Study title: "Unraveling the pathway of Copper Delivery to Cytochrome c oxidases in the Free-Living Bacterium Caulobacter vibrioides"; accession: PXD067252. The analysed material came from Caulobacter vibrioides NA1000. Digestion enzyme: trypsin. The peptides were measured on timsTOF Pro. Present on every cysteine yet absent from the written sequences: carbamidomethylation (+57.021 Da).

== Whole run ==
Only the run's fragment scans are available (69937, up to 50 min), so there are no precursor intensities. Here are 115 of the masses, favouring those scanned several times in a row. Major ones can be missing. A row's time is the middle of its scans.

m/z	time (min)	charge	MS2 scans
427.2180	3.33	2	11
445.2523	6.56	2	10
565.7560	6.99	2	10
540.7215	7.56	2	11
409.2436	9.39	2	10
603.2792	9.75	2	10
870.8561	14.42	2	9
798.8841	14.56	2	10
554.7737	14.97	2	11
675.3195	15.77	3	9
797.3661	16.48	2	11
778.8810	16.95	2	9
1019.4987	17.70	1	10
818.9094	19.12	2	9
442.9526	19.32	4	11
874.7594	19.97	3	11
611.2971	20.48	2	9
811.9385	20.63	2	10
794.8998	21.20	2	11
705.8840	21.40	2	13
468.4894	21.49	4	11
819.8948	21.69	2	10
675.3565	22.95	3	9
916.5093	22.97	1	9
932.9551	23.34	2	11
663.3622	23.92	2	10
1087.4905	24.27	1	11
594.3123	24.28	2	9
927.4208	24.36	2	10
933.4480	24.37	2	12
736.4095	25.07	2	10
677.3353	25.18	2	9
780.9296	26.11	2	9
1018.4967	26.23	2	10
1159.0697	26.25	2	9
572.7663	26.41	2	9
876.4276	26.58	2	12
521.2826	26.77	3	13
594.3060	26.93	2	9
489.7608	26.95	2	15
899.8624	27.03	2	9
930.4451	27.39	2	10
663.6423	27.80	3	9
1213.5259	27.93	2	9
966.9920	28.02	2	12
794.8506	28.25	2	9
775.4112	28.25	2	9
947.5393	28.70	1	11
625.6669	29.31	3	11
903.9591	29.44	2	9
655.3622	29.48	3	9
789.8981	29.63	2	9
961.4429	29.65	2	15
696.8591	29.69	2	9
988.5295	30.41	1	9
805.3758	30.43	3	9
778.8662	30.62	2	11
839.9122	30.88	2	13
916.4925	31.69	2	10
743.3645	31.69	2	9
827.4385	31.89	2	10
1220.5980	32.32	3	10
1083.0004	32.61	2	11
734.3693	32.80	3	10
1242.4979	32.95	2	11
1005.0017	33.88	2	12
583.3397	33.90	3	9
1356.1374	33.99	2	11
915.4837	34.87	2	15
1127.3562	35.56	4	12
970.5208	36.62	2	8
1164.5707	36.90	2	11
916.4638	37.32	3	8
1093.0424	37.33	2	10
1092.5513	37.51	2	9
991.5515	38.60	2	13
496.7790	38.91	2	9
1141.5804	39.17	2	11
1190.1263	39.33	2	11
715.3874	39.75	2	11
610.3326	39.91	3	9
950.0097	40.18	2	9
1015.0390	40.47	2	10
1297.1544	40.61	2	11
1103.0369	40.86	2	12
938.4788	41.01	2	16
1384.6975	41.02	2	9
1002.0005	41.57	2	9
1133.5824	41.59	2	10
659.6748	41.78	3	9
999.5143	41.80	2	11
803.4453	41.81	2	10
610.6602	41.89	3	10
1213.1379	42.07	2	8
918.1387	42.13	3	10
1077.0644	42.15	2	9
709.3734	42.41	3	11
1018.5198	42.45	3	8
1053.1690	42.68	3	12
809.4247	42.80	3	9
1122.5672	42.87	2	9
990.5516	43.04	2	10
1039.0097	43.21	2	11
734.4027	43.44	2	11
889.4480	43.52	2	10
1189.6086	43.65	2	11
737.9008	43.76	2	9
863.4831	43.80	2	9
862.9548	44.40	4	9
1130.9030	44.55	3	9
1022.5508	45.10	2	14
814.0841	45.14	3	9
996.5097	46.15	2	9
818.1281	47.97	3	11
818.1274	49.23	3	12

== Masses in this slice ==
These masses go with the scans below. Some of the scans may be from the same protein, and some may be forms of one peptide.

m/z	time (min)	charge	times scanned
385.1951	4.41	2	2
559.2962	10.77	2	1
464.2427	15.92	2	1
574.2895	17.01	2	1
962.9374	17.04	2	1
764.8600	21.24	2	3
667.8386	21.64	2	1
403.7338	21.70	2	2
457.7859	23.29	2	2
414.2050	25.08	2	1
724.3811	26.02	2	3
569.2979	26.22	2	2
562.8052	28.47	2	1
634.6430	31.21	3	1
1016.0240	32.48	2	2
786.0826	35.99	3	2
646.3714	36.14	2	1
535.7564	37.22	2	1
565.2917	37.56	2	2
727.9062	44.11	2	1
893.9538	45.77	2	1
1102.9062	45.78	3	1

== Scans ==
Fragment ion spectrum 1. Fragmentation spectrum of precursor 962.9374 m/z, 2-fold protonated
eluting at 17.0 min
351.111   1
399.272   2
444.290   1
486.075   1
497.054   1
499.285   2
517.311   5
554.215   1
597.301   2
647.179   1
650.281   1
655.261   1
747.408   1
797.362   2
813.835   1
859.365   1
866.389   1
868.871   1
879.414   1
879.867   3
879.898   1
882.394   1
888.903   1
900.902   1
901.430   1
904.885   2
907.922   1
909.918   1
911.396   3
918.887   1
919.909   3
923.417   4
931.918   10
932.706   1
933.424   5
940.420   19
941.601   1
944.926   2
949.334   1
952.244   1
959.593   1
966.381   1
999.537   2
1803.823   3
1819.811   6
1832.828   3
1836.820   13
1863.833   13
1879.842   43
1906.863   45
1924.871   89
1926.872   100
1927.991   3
Best hit: no peptide assigned

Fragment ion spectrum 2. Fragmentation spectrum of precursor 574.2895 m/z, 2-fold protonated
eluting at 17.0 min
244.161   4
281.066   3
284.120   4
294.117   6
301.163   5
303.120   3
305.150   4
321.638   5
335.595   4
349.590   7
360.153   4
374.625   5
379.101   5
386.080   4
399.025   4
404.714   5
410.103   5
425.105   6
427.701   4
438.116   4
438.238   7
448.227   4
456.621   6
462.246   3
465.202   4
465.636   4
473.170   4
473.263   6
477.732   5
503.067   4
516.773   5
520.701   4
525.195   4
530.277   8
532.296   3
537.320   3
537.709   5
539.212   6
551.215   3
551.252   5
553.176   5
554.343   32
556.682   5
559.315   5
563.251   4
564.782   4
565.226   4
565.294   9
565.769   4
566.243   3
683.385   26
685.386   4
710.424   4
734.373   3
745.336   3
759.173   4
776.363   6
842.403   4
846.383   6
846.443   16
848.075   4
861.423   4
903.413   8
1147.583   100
Best hit: DSVYEPGRPK - 0.99
Source protein: DNA ligase (ATP) (CCNA_03725, A0A0H3CCB2)
Ions assigned: 1147.583 = prec; 554.343 = y5; 683.385 = y6; 846.443 = y7; 565.294 = prec-H2O^2; 473.263 = y8^2; 516.773 = y9^2; 465.202 = b4; 284.120 = b3-H2O; 565.769 = prec-NH3^2; 537.320 = y5-NH3

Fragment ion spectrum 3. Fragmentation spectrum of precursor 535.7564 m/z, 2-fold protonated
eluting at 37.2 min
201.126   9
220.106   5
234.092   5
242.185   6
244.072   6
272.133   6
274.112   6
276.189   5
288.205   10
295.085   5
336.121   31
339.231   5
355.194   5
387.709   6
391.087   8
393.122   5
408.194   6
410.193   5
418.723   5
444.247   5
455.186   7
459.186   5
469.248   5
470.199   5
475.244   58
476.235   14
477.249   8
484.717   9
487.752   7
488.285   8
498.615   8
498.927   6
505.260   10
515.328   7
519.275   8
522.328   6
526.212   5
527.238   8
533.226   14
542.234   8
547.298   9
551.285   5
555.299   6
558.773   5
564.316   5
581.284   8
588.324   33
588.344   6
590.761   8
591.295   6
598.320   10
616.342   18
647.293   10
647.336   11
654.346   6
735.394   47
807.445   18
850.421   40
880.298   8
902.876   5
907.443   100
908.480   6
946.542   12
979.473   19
Best hit: YGDFLWNR - 0.99
Source protein: O-antigen acetylase (CCNA_00353, A0A0H3C538)
Ions assigned: 907.443 = y7; 475.244 = y3; 735.394 = y5; 850.421 = y6; 588.324 = y4; 336.121 = b3; 527.238 = prec-NH3^2; 272.133 = y2-NH3

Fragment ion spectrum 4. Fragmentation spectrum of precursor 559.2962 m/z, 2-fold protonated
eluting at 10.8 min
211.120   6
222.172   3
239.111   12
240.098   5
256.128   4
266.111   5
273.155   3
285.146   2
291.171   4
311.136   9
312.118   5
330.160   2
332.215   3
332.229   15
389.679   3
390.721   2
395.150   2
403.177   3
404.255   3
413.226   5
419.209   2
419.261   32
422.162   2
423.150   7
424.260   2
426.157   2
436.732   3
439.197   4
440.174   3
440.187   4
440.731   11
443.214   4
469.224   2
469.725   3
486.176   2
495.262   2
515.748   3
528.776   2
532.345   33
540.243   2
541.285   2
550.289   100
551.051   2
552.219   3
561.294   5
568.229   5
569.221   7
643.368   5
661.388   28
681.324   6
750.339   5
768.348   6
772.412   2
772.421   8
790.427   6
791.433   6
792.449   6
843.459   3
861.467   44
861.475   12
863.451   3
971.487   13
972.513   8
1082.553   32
Best hit: none found

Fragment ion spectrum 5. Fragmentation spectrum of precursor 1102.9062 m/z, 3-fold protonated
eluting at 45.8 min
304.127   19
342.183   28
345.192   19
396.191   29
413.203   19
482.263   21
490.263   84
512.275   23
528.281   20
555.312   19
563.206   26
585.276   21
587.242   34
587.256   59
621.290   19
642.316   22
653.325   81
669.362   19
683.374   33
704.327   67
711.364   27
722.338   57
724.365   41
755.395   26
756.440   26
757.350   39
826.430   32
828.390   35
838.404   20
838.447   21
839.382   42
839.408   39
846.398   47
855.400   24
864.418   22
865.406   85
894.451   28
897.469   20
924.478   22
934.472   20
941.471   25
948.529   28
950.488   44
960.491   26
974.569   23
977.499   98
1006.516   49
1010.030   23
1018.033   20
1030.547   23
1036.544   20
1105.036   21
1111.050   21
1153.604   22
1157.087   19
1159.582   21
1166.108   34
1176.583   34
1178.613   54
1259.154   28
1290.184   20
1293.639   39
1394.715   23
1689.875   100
Best hit: TTTTSMVAALLDAGGLDPTVVNGGIINAYGTNAK - 0.60; alternatively none of these - 0.40
Source protein: UDP-N-acetylmuramate--L-alanine ligase (murC, B8H086), if the peptide is right
Ions assigned: 977.499 = b10; 490.263 = y5; 653.325 = y6; 704.327 = b7-H2O; 722.338 = b7; 1178.613 = y12; 846.398 = b9-H2O; 950.488 = y19-NH3^2; 724.365 = y7; 864.418 = b9; 838.404 = y8; 934.472 = y9-NH3; 413.203 = int. DPTV; 1157.087 = y24-NH3^2

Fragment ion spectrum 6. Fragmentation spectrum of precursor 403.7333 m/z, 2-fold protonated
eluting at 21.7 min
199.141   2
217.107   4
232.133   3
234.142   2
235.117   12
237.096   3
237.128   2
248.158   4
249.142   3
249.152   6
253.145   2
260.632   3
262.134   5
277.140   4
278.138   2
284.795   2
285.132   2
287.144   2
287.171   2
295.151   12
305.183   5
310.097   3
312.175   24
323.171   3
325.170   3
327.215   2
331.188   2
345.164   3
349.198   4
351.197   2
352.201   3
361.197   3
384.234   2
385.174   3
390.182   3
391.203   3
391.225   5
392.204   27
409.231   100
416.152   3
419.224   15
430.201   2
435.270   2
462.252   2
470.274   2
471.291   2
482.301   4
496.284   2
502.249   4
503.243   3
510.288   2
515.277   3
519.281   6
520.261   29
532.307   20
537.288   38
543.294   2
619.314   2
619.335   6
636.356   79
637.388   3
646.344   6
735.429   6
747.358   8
Best hit: AVVQPHR - 0.99
Source protein: UDP-N-acetylmuramate--L-alanine ligase (murC, B8H086)
Ions assigned: 409.231 = y3; 636.356 = y5; 537.288 = y4; 520.261 = y4-NH3; 392.204 = y3-NH3; 312.175 = y2; 235.117 = int. PH; 295.151 = y2-NH3; 735.429 = y6; 519.281 = y4-H2O; 619.335 = y5-NH3; 260.632 = y4-NH3^2

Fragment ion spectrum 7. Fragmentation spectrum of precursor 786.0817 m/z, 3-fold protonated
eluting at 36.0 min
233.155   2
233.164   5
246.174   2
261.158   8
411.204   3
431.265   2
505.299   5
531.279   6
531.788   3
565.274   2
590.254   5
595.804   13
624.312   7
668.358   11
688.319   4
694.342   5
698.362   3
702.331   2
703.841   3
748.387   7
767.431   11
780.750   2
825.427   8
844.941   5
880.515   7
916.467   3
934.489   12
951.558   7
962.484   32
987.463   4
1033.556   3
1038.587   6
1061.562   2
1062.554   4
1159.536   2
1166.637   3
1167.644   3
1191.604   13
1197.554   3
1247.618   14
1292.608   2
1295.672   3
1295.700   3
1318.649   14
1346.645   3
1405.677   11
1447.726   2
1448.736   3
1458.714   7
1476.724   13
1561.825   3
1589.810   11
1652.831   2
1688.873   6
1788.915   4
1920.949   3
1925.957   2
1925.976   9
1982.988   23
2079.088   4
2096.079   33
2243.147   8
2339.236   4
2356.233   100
Best hit: IFIGHDAAHVEGASAIVYSTAVK - 0.99
Source protein: UDP-N-acetylmuramate--L-alanine ligase (murC, B8H086)
Ions assigned: 2356.233 = prec; 2096.079 = y21; 962.484 = b9; 1982.988 = y20; 1247.618 = b12; 1318.649 = b13; 1476.724 = b15; 595.804 = b11^2; 934.489 = a9; 1589.810 = b16; 668.358 = y6; 767.431 = y7; 1405.677 = b14; 1925.976 = y19; 2243.147 = y22; 261.158 = b2; 825.427 = b8; 1458.714 = b15-H2O; 880.515 = y8; 748.387 = y22^3; 624.312 = b12^2; 951.558 = y9; 531.279 = b10^2; 1688.873 = b17; 1038.587 = y10; 844.941 = b17^2; 505.299 = y5; 233.164 = a2; 694.342 = b14-H2O^2; 1788.915 = y18; 1033.556 = a10; 1167.644 = y12 13C; 1920.949 = b19-H2O; 1295.672 = y13; 1166.637 = y12; 1448.736 = a15; 1061.562 = b10; 431.265 = b4

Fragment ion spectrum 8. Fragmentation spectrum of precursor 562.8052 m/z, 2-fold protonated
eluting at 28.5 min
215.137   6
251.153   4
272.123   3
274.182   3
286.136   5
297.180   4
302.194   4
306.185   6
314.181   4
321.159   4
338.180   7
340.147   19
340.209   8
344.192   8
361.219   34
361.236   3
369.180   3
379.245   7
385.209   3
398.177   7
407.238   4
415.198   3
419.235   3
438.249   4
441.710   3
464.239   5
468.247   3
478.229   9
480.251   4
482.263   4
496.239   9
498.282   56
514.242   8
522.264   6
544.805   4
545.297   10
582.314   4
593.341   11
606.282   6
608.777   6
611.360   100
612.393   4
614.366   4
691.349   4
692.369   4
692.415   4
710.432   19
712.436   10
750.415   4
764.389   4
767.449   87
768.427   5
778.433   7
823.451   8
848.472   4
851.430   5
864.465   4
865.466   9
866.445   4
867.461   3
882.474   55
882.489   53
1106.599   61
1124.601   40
Best hit: ELDGVLHSVR - 0.99
Source protein: Protein usg (usg, P12288)
Ions assigned: 611.360 = y5; 767.449 = y7; 498.282 = y4; 882.474 = y8; 1124.601 = prec; 361.219 = y3; 340.147 = b3-H2O; 710.432 = y6; 593.341 = y5-H2O; 865.466 = y8-NH3; 496.239 = b5-H2O; 344.192 = y3-NH3; 514.242 = b5; 338.180 = int. LHS; 215.137 = a2; 306.185 = y5^2; 851.430 = b8; 297.180 = y5-H2O^2; 407.238 = int. GVLH; 764.389 = b7; 864.465 = y8-H2O; 692.415 = y6-H2O; 750.415 = y7-NH3; 385.209 = int. LDGV; 272.123 = int. DGV; 274.182 = y2

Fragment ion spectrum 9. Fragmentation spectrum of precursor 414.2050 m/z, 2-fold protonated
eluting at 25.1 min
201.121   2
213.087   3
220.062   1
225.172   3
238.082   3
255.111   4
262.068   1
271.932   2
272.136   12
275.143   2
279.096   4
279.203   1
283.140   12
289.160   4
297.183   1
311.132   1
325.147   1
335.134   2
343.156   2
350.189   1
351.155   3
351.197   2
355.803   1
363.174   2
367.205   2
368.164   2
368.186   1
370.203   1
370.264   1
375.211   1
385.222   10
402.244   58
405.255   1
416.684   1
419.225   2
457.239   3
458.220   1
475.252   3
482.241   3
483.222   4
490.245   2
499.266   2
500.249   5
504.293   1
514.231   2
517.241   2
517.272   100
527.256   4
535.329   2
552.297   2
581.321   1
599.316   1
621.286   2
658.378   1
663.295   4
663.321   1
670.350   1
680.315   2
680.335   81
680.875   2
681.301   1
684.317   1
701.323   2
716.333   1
Best hit: none found

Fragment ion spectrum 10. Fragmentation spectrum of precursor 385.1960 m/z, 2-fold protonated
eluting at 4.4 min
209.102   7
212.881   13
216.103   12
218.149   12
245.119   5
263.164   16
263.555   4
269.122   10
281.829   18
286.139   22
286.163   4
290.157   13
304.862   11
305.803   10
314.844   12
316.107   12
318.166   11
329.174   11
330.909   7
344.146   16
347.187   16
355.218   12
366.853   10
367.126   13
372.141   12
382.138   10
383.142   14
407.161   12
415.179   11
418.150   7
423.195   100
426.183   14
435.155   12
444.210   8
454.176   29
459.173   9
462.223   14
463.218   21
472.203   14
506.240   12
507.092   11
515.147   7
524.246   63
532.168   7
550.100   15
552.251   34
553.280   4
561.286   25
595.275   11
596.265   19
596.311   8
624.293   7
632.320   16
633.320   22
Best hit: HAVDEAK - 0.98
Source protein: Phosphotransferase family protein (CCNA_00301, A0A0H3C4Z9)
Ions assigned: 423.195 = b4; 561.286 = y5; 286.139 = int. AVD; 632.320 = y6; 347.187 = y3; 344.146 = int. VDE; 462.223 = y4; 290.157 = b3-H2O; 218.149 = y2; 329.174 = y3-H2O; 415.179 = int. AVDE; 444.210 = y4-H2O; 209.102 = b2

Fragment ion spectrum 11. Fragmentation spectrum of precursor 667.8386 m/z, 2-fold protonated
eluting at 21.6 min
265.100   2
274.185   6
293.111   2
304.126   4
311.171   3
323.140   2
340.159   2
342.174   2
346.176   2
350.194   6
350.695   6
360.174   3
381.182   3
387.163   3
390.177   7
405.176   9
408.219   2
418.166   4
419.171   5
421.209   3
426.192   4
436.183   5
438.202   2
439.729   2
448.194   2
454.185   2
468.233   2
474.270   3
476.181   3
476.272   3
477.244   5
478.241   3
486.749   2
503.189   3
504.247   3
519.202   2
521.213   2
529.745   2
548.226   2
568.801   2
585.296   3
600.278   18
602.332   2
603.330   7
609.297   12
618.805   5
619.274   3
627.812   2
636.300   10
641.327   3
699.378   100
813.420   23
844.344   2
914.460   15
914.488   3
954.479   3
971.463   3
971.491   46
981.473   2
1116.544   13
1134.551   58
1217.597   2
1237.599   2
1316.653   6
Best hit: VTYGTNPQAEVR - 0.99
Source protein: UDP-N-acetylmuramate--L-alanine ligase (murC, B8H086)
Ions assigned: 699.378 = y6; 1134.551 = y10; 971.491 = y9; 813.420 = y7; 914.460 = y8; 1116.544 = y10-H2O; 609.297 = y11-H2O^2; 636.300 = b6; 274.185 = y2; 350.194 = y6^2; 436.183 = int. YGTN; 477.244 = y9-H2O^2; 585.296 = y5-NH3; 421.209 = b4; 504.247 = b5-H2O; 619.274 = b6-NH3; 474.270 = y4; 1217.597 = y11-H2O; 340.159 = int. NPQ; 346.176 = b3-H2O; 602.332 = y5

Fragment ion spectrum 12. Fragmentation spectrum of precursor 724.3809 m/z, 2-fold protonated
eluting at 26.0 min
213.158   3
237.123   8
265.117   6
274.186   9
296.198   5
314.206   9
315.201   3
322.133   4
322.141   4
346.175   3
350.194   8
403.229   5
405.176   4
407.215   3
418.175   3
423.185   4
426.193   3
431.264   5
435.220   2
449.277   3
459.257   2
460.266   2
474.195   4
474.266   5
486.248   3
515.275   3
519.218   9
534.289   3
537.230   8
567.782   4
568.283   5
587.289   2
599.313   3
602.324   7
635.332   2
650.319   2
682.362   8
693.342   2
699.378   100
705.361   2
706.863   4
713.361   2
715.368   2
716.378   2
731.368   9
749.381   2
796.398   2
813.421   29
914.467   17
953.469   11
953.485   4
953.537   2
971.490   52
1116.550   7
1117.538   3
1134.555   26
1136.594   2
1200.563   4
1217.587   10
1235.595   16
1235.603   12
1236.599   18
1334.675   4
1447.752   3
Relative to scan 11, this peptide measures about 113.08 Da heavier. Shared peaks include that scan's y4, y5, y6, y6^2, y7, y8, y9 and y10. Shifted by that mass: scan 11's b4 to 534.289 (b5 here), b6 to 749.381 (b7 here).
Best hit: LVTYGTNPQAEVR - 0.99
Source protein: UDP-N-acetylmuramate--L-alanine ligase (murC, B8H086)
Ions assigned: 699.378 = y6; 971.490 = y9; 813.421 = y7; 1134.555 = y10; 1236.599 = y11 13C; 914.467 = y8; 1235.603 = y11; 1217.587 = y11-H2O; 274.186 = y2; 314.206 = b3; 731.368 = b7-H2O; 237.123 = int. TY-CO; 350.194 = y6^2; 1116.550 = y10-H2O; 602.324 = y5; 265.117 = int. TY; 403.229 = y3; 474.266 = y4; 568.283 = y10^2 13C; 296.198 = b3-H2O; 567.782 = y10^2; 953.485 = y9-H2O; 1334.675 = y12; 322.141 = int. TYG; 423.185 = int. TYGT; 213.158 = b2; 1117.538 = y10-NH3; 534.289 = b5; 1447.752 = prec; 407.215 = y7^2; 486.248 = y9^2; 796.398 = y7-NH3; 459.257 = b4-H2O; 749.381 = b7; 715.368 = prec-H2O^2; 635.332 = b6

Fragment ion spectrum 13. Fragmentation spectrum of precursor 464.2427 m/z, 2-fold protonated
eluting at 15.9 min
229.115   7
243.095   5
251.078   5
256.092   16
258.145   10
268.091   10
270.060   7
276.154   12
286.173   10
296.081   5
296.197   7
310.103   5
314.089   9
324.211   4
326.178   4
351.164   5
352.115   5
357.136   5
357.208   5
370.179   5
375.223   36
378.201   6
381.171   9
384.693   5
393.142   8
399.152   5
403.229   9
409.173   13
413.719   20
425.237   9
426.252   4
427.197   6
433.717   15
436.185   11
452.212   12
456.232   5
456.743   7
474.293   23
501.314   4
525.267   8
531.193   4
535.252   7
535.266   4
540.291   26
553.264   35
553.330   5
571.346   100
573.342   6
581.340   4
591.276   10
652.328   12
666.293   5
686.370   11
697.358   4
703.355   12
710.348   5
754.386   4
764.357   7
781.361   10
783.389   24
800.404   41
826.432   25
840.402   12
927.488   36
Best hit: unknown

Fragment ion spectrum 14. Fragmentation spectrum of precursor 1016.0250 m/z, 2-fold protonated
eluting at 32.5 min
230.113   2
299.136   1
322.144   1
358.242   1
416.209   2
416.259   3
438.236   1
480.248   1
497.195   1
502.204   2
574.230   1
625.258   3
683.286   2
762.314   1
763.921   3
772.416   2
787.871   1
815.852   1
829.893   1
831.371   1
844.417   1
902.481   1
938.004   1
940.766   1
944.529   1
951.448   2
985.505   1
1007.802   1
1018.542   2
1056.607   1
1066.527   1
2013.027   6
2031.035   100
Best hit: MPMAGHHNVLNATAAVAVAR - 0.90
Source protein: UDP-N-acetylmuramate--L-alanine ligase (murC, B8H086)
Ions assigned: 2031.035 = prec; 416.259 = y4; 625.258 = b6; 772.416 = y15^2; 762.314 = b7; 1056.607 = y11

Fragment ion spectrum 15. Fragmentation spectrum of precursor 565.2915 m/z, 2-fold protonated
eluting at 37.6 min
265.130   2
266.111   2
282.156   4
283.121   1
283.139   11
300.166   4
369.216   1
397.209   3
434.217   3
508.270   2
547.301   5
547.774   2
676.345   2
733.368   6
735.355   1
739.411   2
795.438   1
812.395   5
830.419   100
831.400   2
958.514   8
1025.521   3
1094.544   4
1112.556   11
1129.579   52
Best hit: unidentified

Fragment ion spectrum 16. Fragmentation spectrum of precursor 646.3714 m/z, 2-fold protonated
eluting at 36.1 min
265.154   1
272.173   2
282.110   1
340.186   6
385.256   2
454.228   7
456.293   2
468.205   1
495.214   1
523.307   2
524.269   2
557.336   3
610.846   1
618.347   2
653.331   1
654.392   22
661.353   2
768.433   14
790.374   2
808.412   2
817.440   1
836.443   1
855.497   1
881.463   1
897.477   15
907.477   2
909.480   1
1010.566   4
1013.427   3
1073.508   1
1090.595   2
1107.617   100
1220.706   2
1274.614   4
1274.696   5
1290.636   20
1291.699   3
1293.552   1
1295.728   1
Best hit: ALPLENPTALPR - 0.99
Source protein: UDP-N-acetylmuramate--L-alanine ligase (murC, B8H086)
Ions assigned: 1107.617 = y10; 654.392 = y6; 897.477 = y8; 768.433 = y7; 454.228 = int. PLEN; 340.186 = int. PLE; 1010.566 = y9; 557.336 = y5; 385.256 = y3; 907.477 = b9; 1220.706 = y11; 272.173 = y2; 1090.595 = y10-NH3; 456.293 = y4; 836.443 = b8; 610.846 = y11^2

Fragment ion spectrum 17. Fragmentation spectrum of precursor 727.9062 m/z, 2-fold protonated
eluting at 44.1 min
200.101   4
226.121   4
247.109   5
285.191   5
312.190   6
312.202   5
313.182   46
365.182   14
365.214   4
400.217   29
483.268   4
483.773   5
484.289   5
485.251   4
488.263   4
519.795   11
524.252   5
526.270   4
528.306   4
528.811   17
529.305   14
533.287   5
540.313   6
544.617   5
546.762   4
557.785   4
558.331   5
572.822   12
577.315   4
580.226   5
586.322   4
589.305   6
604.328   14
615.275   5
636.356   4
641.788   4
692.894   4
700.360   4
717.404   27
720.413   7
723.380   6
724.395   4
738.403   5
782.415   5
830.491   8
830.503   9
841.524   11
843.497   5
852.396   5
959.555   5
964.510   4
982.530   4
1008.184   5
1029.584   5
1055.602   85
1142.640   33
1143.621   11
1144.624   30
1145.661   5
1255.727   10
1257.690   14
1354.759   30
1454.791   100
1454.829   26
Best hit: AQISPQILANMLR - 0.90
Source protein: DUF2336 domain-containing protein (CCNA_02720, A0A0H3CBC6)
Ions assigned: 1055.602 = y9; 313.182 = b3; 1142.640 = y10; 400.217 = b4; 717.404 = y6; 604.328 = y5; 519.795 = y9-NH3^2; 1255.727 = y11; 830.491 = y7; 720.413 = b7-H2O; 738.403 = b7; 285.191 = a3; 533.287 = y4; 200.101 = b2; 528.306 = y9^2

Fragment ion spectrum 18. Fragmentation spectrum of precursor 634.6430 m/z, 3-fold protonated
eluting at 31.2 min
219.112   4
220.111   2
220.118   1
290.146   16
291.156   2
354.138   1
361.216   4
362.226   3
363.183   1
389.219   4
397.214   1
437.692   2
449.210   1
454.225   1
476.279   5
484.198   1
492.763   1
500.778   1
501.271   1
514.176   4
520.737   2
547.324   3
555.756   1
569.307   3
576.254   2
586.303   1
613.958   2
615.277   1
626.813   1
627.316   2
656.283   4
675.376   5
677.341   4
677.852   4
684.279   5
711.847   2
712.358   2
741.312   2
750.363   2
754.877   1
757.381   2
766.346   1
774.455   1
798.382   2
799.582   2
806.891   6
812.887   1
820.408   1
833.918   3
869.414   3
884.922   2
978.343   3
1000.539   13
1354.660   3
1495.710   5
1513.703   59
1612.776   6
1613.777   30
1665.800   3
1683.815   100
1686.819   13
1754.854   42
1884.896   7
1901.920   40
Best hit: FAAVCTDHPEVQALTSR - 0.99
Source protein: UDP-N-acetylmuramate--L-alanine ligase (murC, B8H086)
Ions assigned: 1683.815 = y15; 1513.703 = y13; 1754.854 = y16; 1901.920 = prec; 290.146 = b3; 1000.539 = y9; 1612.776 = y14; 806.891 = y14^2; 1495.710 = y13-H2O; 476.279 = y4; 675.376 = y6; 677.341 = y12^2; 389.219 = b4; 219.112 = b2; 1665.800 = y15-H2O; 547.324 = y5; 569.307 = y10^2; 869.414 = y16-NH3^2; 798.382 = y14-NH3^2; 354.138 = int. TDH; 626.813 = y11^2; 500.778 = y9^2; 774.455 = y7

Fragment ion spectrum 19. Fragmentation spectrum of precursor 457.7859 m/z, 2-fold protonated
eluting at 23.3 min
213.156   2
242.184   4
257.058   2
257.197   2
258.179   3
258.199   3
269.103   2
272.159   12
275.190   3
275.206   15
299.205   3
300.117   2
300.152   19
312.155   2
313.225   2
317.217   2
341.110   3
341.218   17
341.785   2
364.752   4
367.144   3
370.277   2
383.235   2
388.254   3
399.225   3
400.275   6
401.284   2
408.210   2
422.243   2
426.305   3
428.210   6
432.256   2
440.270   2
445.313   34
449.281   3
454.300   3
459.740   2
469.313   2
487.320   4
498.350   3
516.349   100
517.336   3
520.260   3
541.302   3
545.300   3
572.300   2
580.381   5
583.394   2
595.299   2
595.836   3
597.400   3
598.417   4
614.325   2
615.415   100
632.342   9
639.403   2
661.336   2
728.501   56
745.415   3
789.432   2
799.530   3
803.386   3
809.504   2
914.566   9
Best hit: DALVAGLKK - 0.99
Source protein: UDP-N-acetylmuramate--L-alanine ligase (murC, B8H086)
Ions assigned: 516.349 = y5; 615.415 = y6; 728.501 = y7; 445.313 = y4; 300.152 = b3; 341.218 = int. LVAG; 275.206 = y2; 272.159 = a3; 914.566 = prec; 400.275 = y8^2; 364.752 = y7^2; 242.184 = int. LK; 299.205 = int. GLK; 449.281 = prec-NH3^2; 399.225 = b4; 258.179 = y2-NH3; 799.530 = y8; 257.197 = y2-H2O; 370.277 = y3-H2O

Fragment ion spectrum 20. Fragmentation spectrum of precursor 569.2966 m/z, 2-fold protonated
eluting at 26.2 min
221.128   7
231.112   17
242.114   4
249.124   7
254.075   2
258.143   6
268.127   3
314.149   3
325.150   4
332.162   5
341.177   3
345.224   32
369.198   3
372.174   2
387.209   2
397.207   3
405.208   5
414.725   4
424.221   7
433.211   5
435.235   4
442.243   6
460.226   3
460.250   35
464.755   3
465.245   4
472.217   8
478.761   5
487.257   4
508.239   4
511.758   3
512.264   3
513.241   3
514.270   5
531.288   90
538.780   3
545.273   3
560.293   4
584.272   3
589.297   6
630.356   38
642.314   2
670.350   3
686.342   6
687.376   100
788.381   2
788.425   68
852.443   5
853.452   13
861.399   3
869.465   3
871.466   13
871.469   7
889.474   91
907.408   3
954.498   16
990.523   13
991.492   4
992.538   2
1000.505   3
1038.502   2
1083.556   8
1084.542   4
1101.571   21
Best hit: FTTTGVAN[+0.9840]GIR - 0.99
Source protein: UDP-N-acetylmuramate--L-alanine ligase (murC, B8H086)
Ions assigned: 687.376 = y7; 889.474 = y9; 531.288 = y5; 788.425 = y8; 630.356 = y6; 460.250 = y4; 345.224 = y3; 231.112 = b2-H2O; 871.466 = y9-H2O; 990.523 = y10; 249.124 = b2; 221.128 = a2; 589.297 = b6-H2O; 258.143 = int. TGV; 442.243 = y4-H2O; 433.211 = b4-H2O; 332.162 = b3-H2O; 560.293 = prec-H2O^2; 508.239 = b5; 670.350 = y7-NH3

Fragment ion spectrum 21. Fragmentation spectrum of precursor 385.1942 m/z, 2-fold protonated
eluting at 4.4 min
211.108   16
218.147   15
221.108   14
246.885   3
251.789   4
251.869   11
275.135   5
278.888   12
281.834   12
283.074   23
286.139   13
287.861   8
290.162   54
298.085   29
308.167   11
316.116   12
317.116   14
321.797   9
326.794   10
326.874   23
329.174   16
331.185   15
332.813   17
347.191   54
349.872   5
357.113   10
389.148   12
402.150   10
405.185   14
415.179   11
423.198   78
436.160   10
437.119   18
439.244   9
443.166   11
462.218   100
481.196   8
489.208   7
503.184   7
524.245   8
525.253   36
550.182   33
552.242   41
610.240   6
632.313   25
Best hit: GIHDEAK - 0.55; alternatively none of these - 0.45
Ions assigned: 462.218 = y4; 423.198 = b4; 347.191 = y3; 290.162 = b3-H2O; 552.242 = b5; 218.147 = y2; 405.185 = b4-H2O; 308.167 = b3; 524.245 = a5

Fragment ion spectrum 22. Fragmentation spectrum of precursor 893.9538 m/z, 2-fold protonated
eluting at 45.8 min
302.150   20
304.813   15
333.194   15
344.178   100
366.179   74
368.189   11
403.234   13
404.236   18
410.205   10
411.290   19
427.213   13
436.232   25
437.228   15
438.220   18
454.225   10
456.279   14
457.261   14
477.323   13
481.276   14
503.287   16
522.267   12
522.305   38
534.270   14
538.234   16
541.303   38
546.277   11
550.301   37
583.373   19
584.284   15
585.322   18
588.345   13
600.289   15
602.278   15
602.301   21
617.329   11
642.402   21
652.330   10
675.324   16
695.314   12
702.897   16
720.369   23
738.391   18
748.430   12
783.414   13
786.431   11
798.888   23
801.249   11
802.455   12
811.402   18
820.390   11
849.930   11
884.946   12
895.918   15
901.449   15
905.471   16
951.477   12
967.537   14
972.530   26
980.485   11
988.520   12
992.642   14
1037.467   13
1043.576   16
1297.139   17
Best hit: not identified

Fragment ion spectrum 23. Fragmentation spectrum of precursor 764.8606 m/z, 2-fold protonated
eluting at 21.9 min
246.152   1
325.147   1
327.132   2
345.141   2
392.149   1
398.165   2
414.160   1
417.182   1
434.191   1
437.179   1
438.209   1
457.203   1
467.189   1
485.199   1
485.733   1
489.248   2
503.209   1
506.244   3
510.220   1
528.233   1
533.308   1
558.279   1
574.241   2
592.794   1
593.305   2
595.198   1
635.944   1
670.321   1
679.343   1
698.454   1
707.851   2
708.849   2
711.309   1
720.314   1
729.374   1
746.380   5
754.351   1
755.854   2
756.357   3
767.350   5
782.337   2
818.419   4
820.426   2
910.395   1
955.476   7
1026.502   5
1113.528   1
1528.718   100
Best hit: DGTAASAHAQLMEAR - 0.99
Source protein: Phosphotransferase family protein (CCNA_00301, A0A0H3C4Z9)
Ions assigned: 1528.718 = prec; 955.476 = y8; 1026.502 = y9; 818.419 = y7; 756.357 = prec-NH3^2; 506.244 = y4; 327.132 = b4-H2O; 574.241 = b7; 782.337 = b9; 755.854 = prec-H2O^2; 345.141 = b4; 398.165 = b5-H2O; 729.374 = y6-H2O; 503.209 = b6; 592.794 = y11^2; 246.152 = y2; 711.309 = b8; 670.321 = y13-NH3^2; 1113.528 = y10; 910.395 = b10; 485.199 = b6-H2O

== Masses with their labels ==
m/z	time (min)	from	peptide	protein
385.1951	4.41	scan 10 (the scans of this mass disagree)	HAVDEAK	Phosphotransferase family protein (A0A0H3C4Z9)
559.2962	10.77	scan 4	unassigned	-
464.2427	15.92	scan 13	unassigned	-
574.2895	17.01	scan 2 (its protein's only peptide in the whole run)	DSVYEPGRPK	DNA ligase (ATP) (A0A0H3CCB2) (rests on one peptide)
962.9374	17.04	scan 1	unassigned	-
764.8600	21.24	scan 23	DGTAASAHAQLMEAR	Phosphotransferase family protein (A0A0H3C4Z9)
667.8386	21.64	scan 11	VTYGTNPQAEVR	murC
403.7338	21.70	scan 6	AVVQPHR	murC
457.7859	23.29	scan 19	DALVAGLKK	murC
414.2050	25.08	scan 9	unassigned	-
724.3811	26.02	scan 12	LVTYGTNPQAEVR	murC
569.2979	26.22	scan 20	FTTTGVAN[+0.9840]GIR	murC
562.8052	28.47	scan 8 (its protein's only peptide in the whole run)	ELDGVLHSVR	usg (rests on one peptide)
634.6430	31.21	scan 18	FAAVCTDHPEVQALTSR	murC
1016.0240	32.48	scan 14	MPMAGHHNVLNATAAVAVAR	murC
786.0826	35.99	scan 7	IFIGHDAAHVEGASAIVYSTAVK	murC
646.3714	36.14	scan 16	ALPLENPTALPR	murC
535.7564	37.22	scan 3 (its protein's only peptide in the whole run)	YGDFLWNR	O-antigen acetylase (A0A0H3C538) (rests on one peptide)
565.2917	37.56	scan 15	unassigned	-
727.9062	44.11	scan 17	AQISPQILANMLR	DUF2336 domain-containing protein (A0A0H3CBC6)
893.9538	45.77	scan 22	unassigned	-
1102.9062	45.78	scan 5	TTTTSMVAALLDAGGLDPTVVNGGIINAYGTNAK (uncertain)	murC, if the peptide is right

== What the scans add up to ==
- Scans 6, 7, 11, 12, 14, 16, 18, 19 and 20: 9 peptides of UDP-N-acetylmuramate--L-alanine ligase (murC, B8H086). These scans cover residues 60-82, 218-234, 240-252, 284-303, 326-336, 366-372, 412-420 and 426-437 of its 473 residues. Scan 5 may belong here too.
- Scans 10 and 23: 2 peptides of Phosphotransferase family protein (CCNA_00301, A0A0H3C4Z9). These scans cover residues 23-29 and 329-343 of its 360 residues.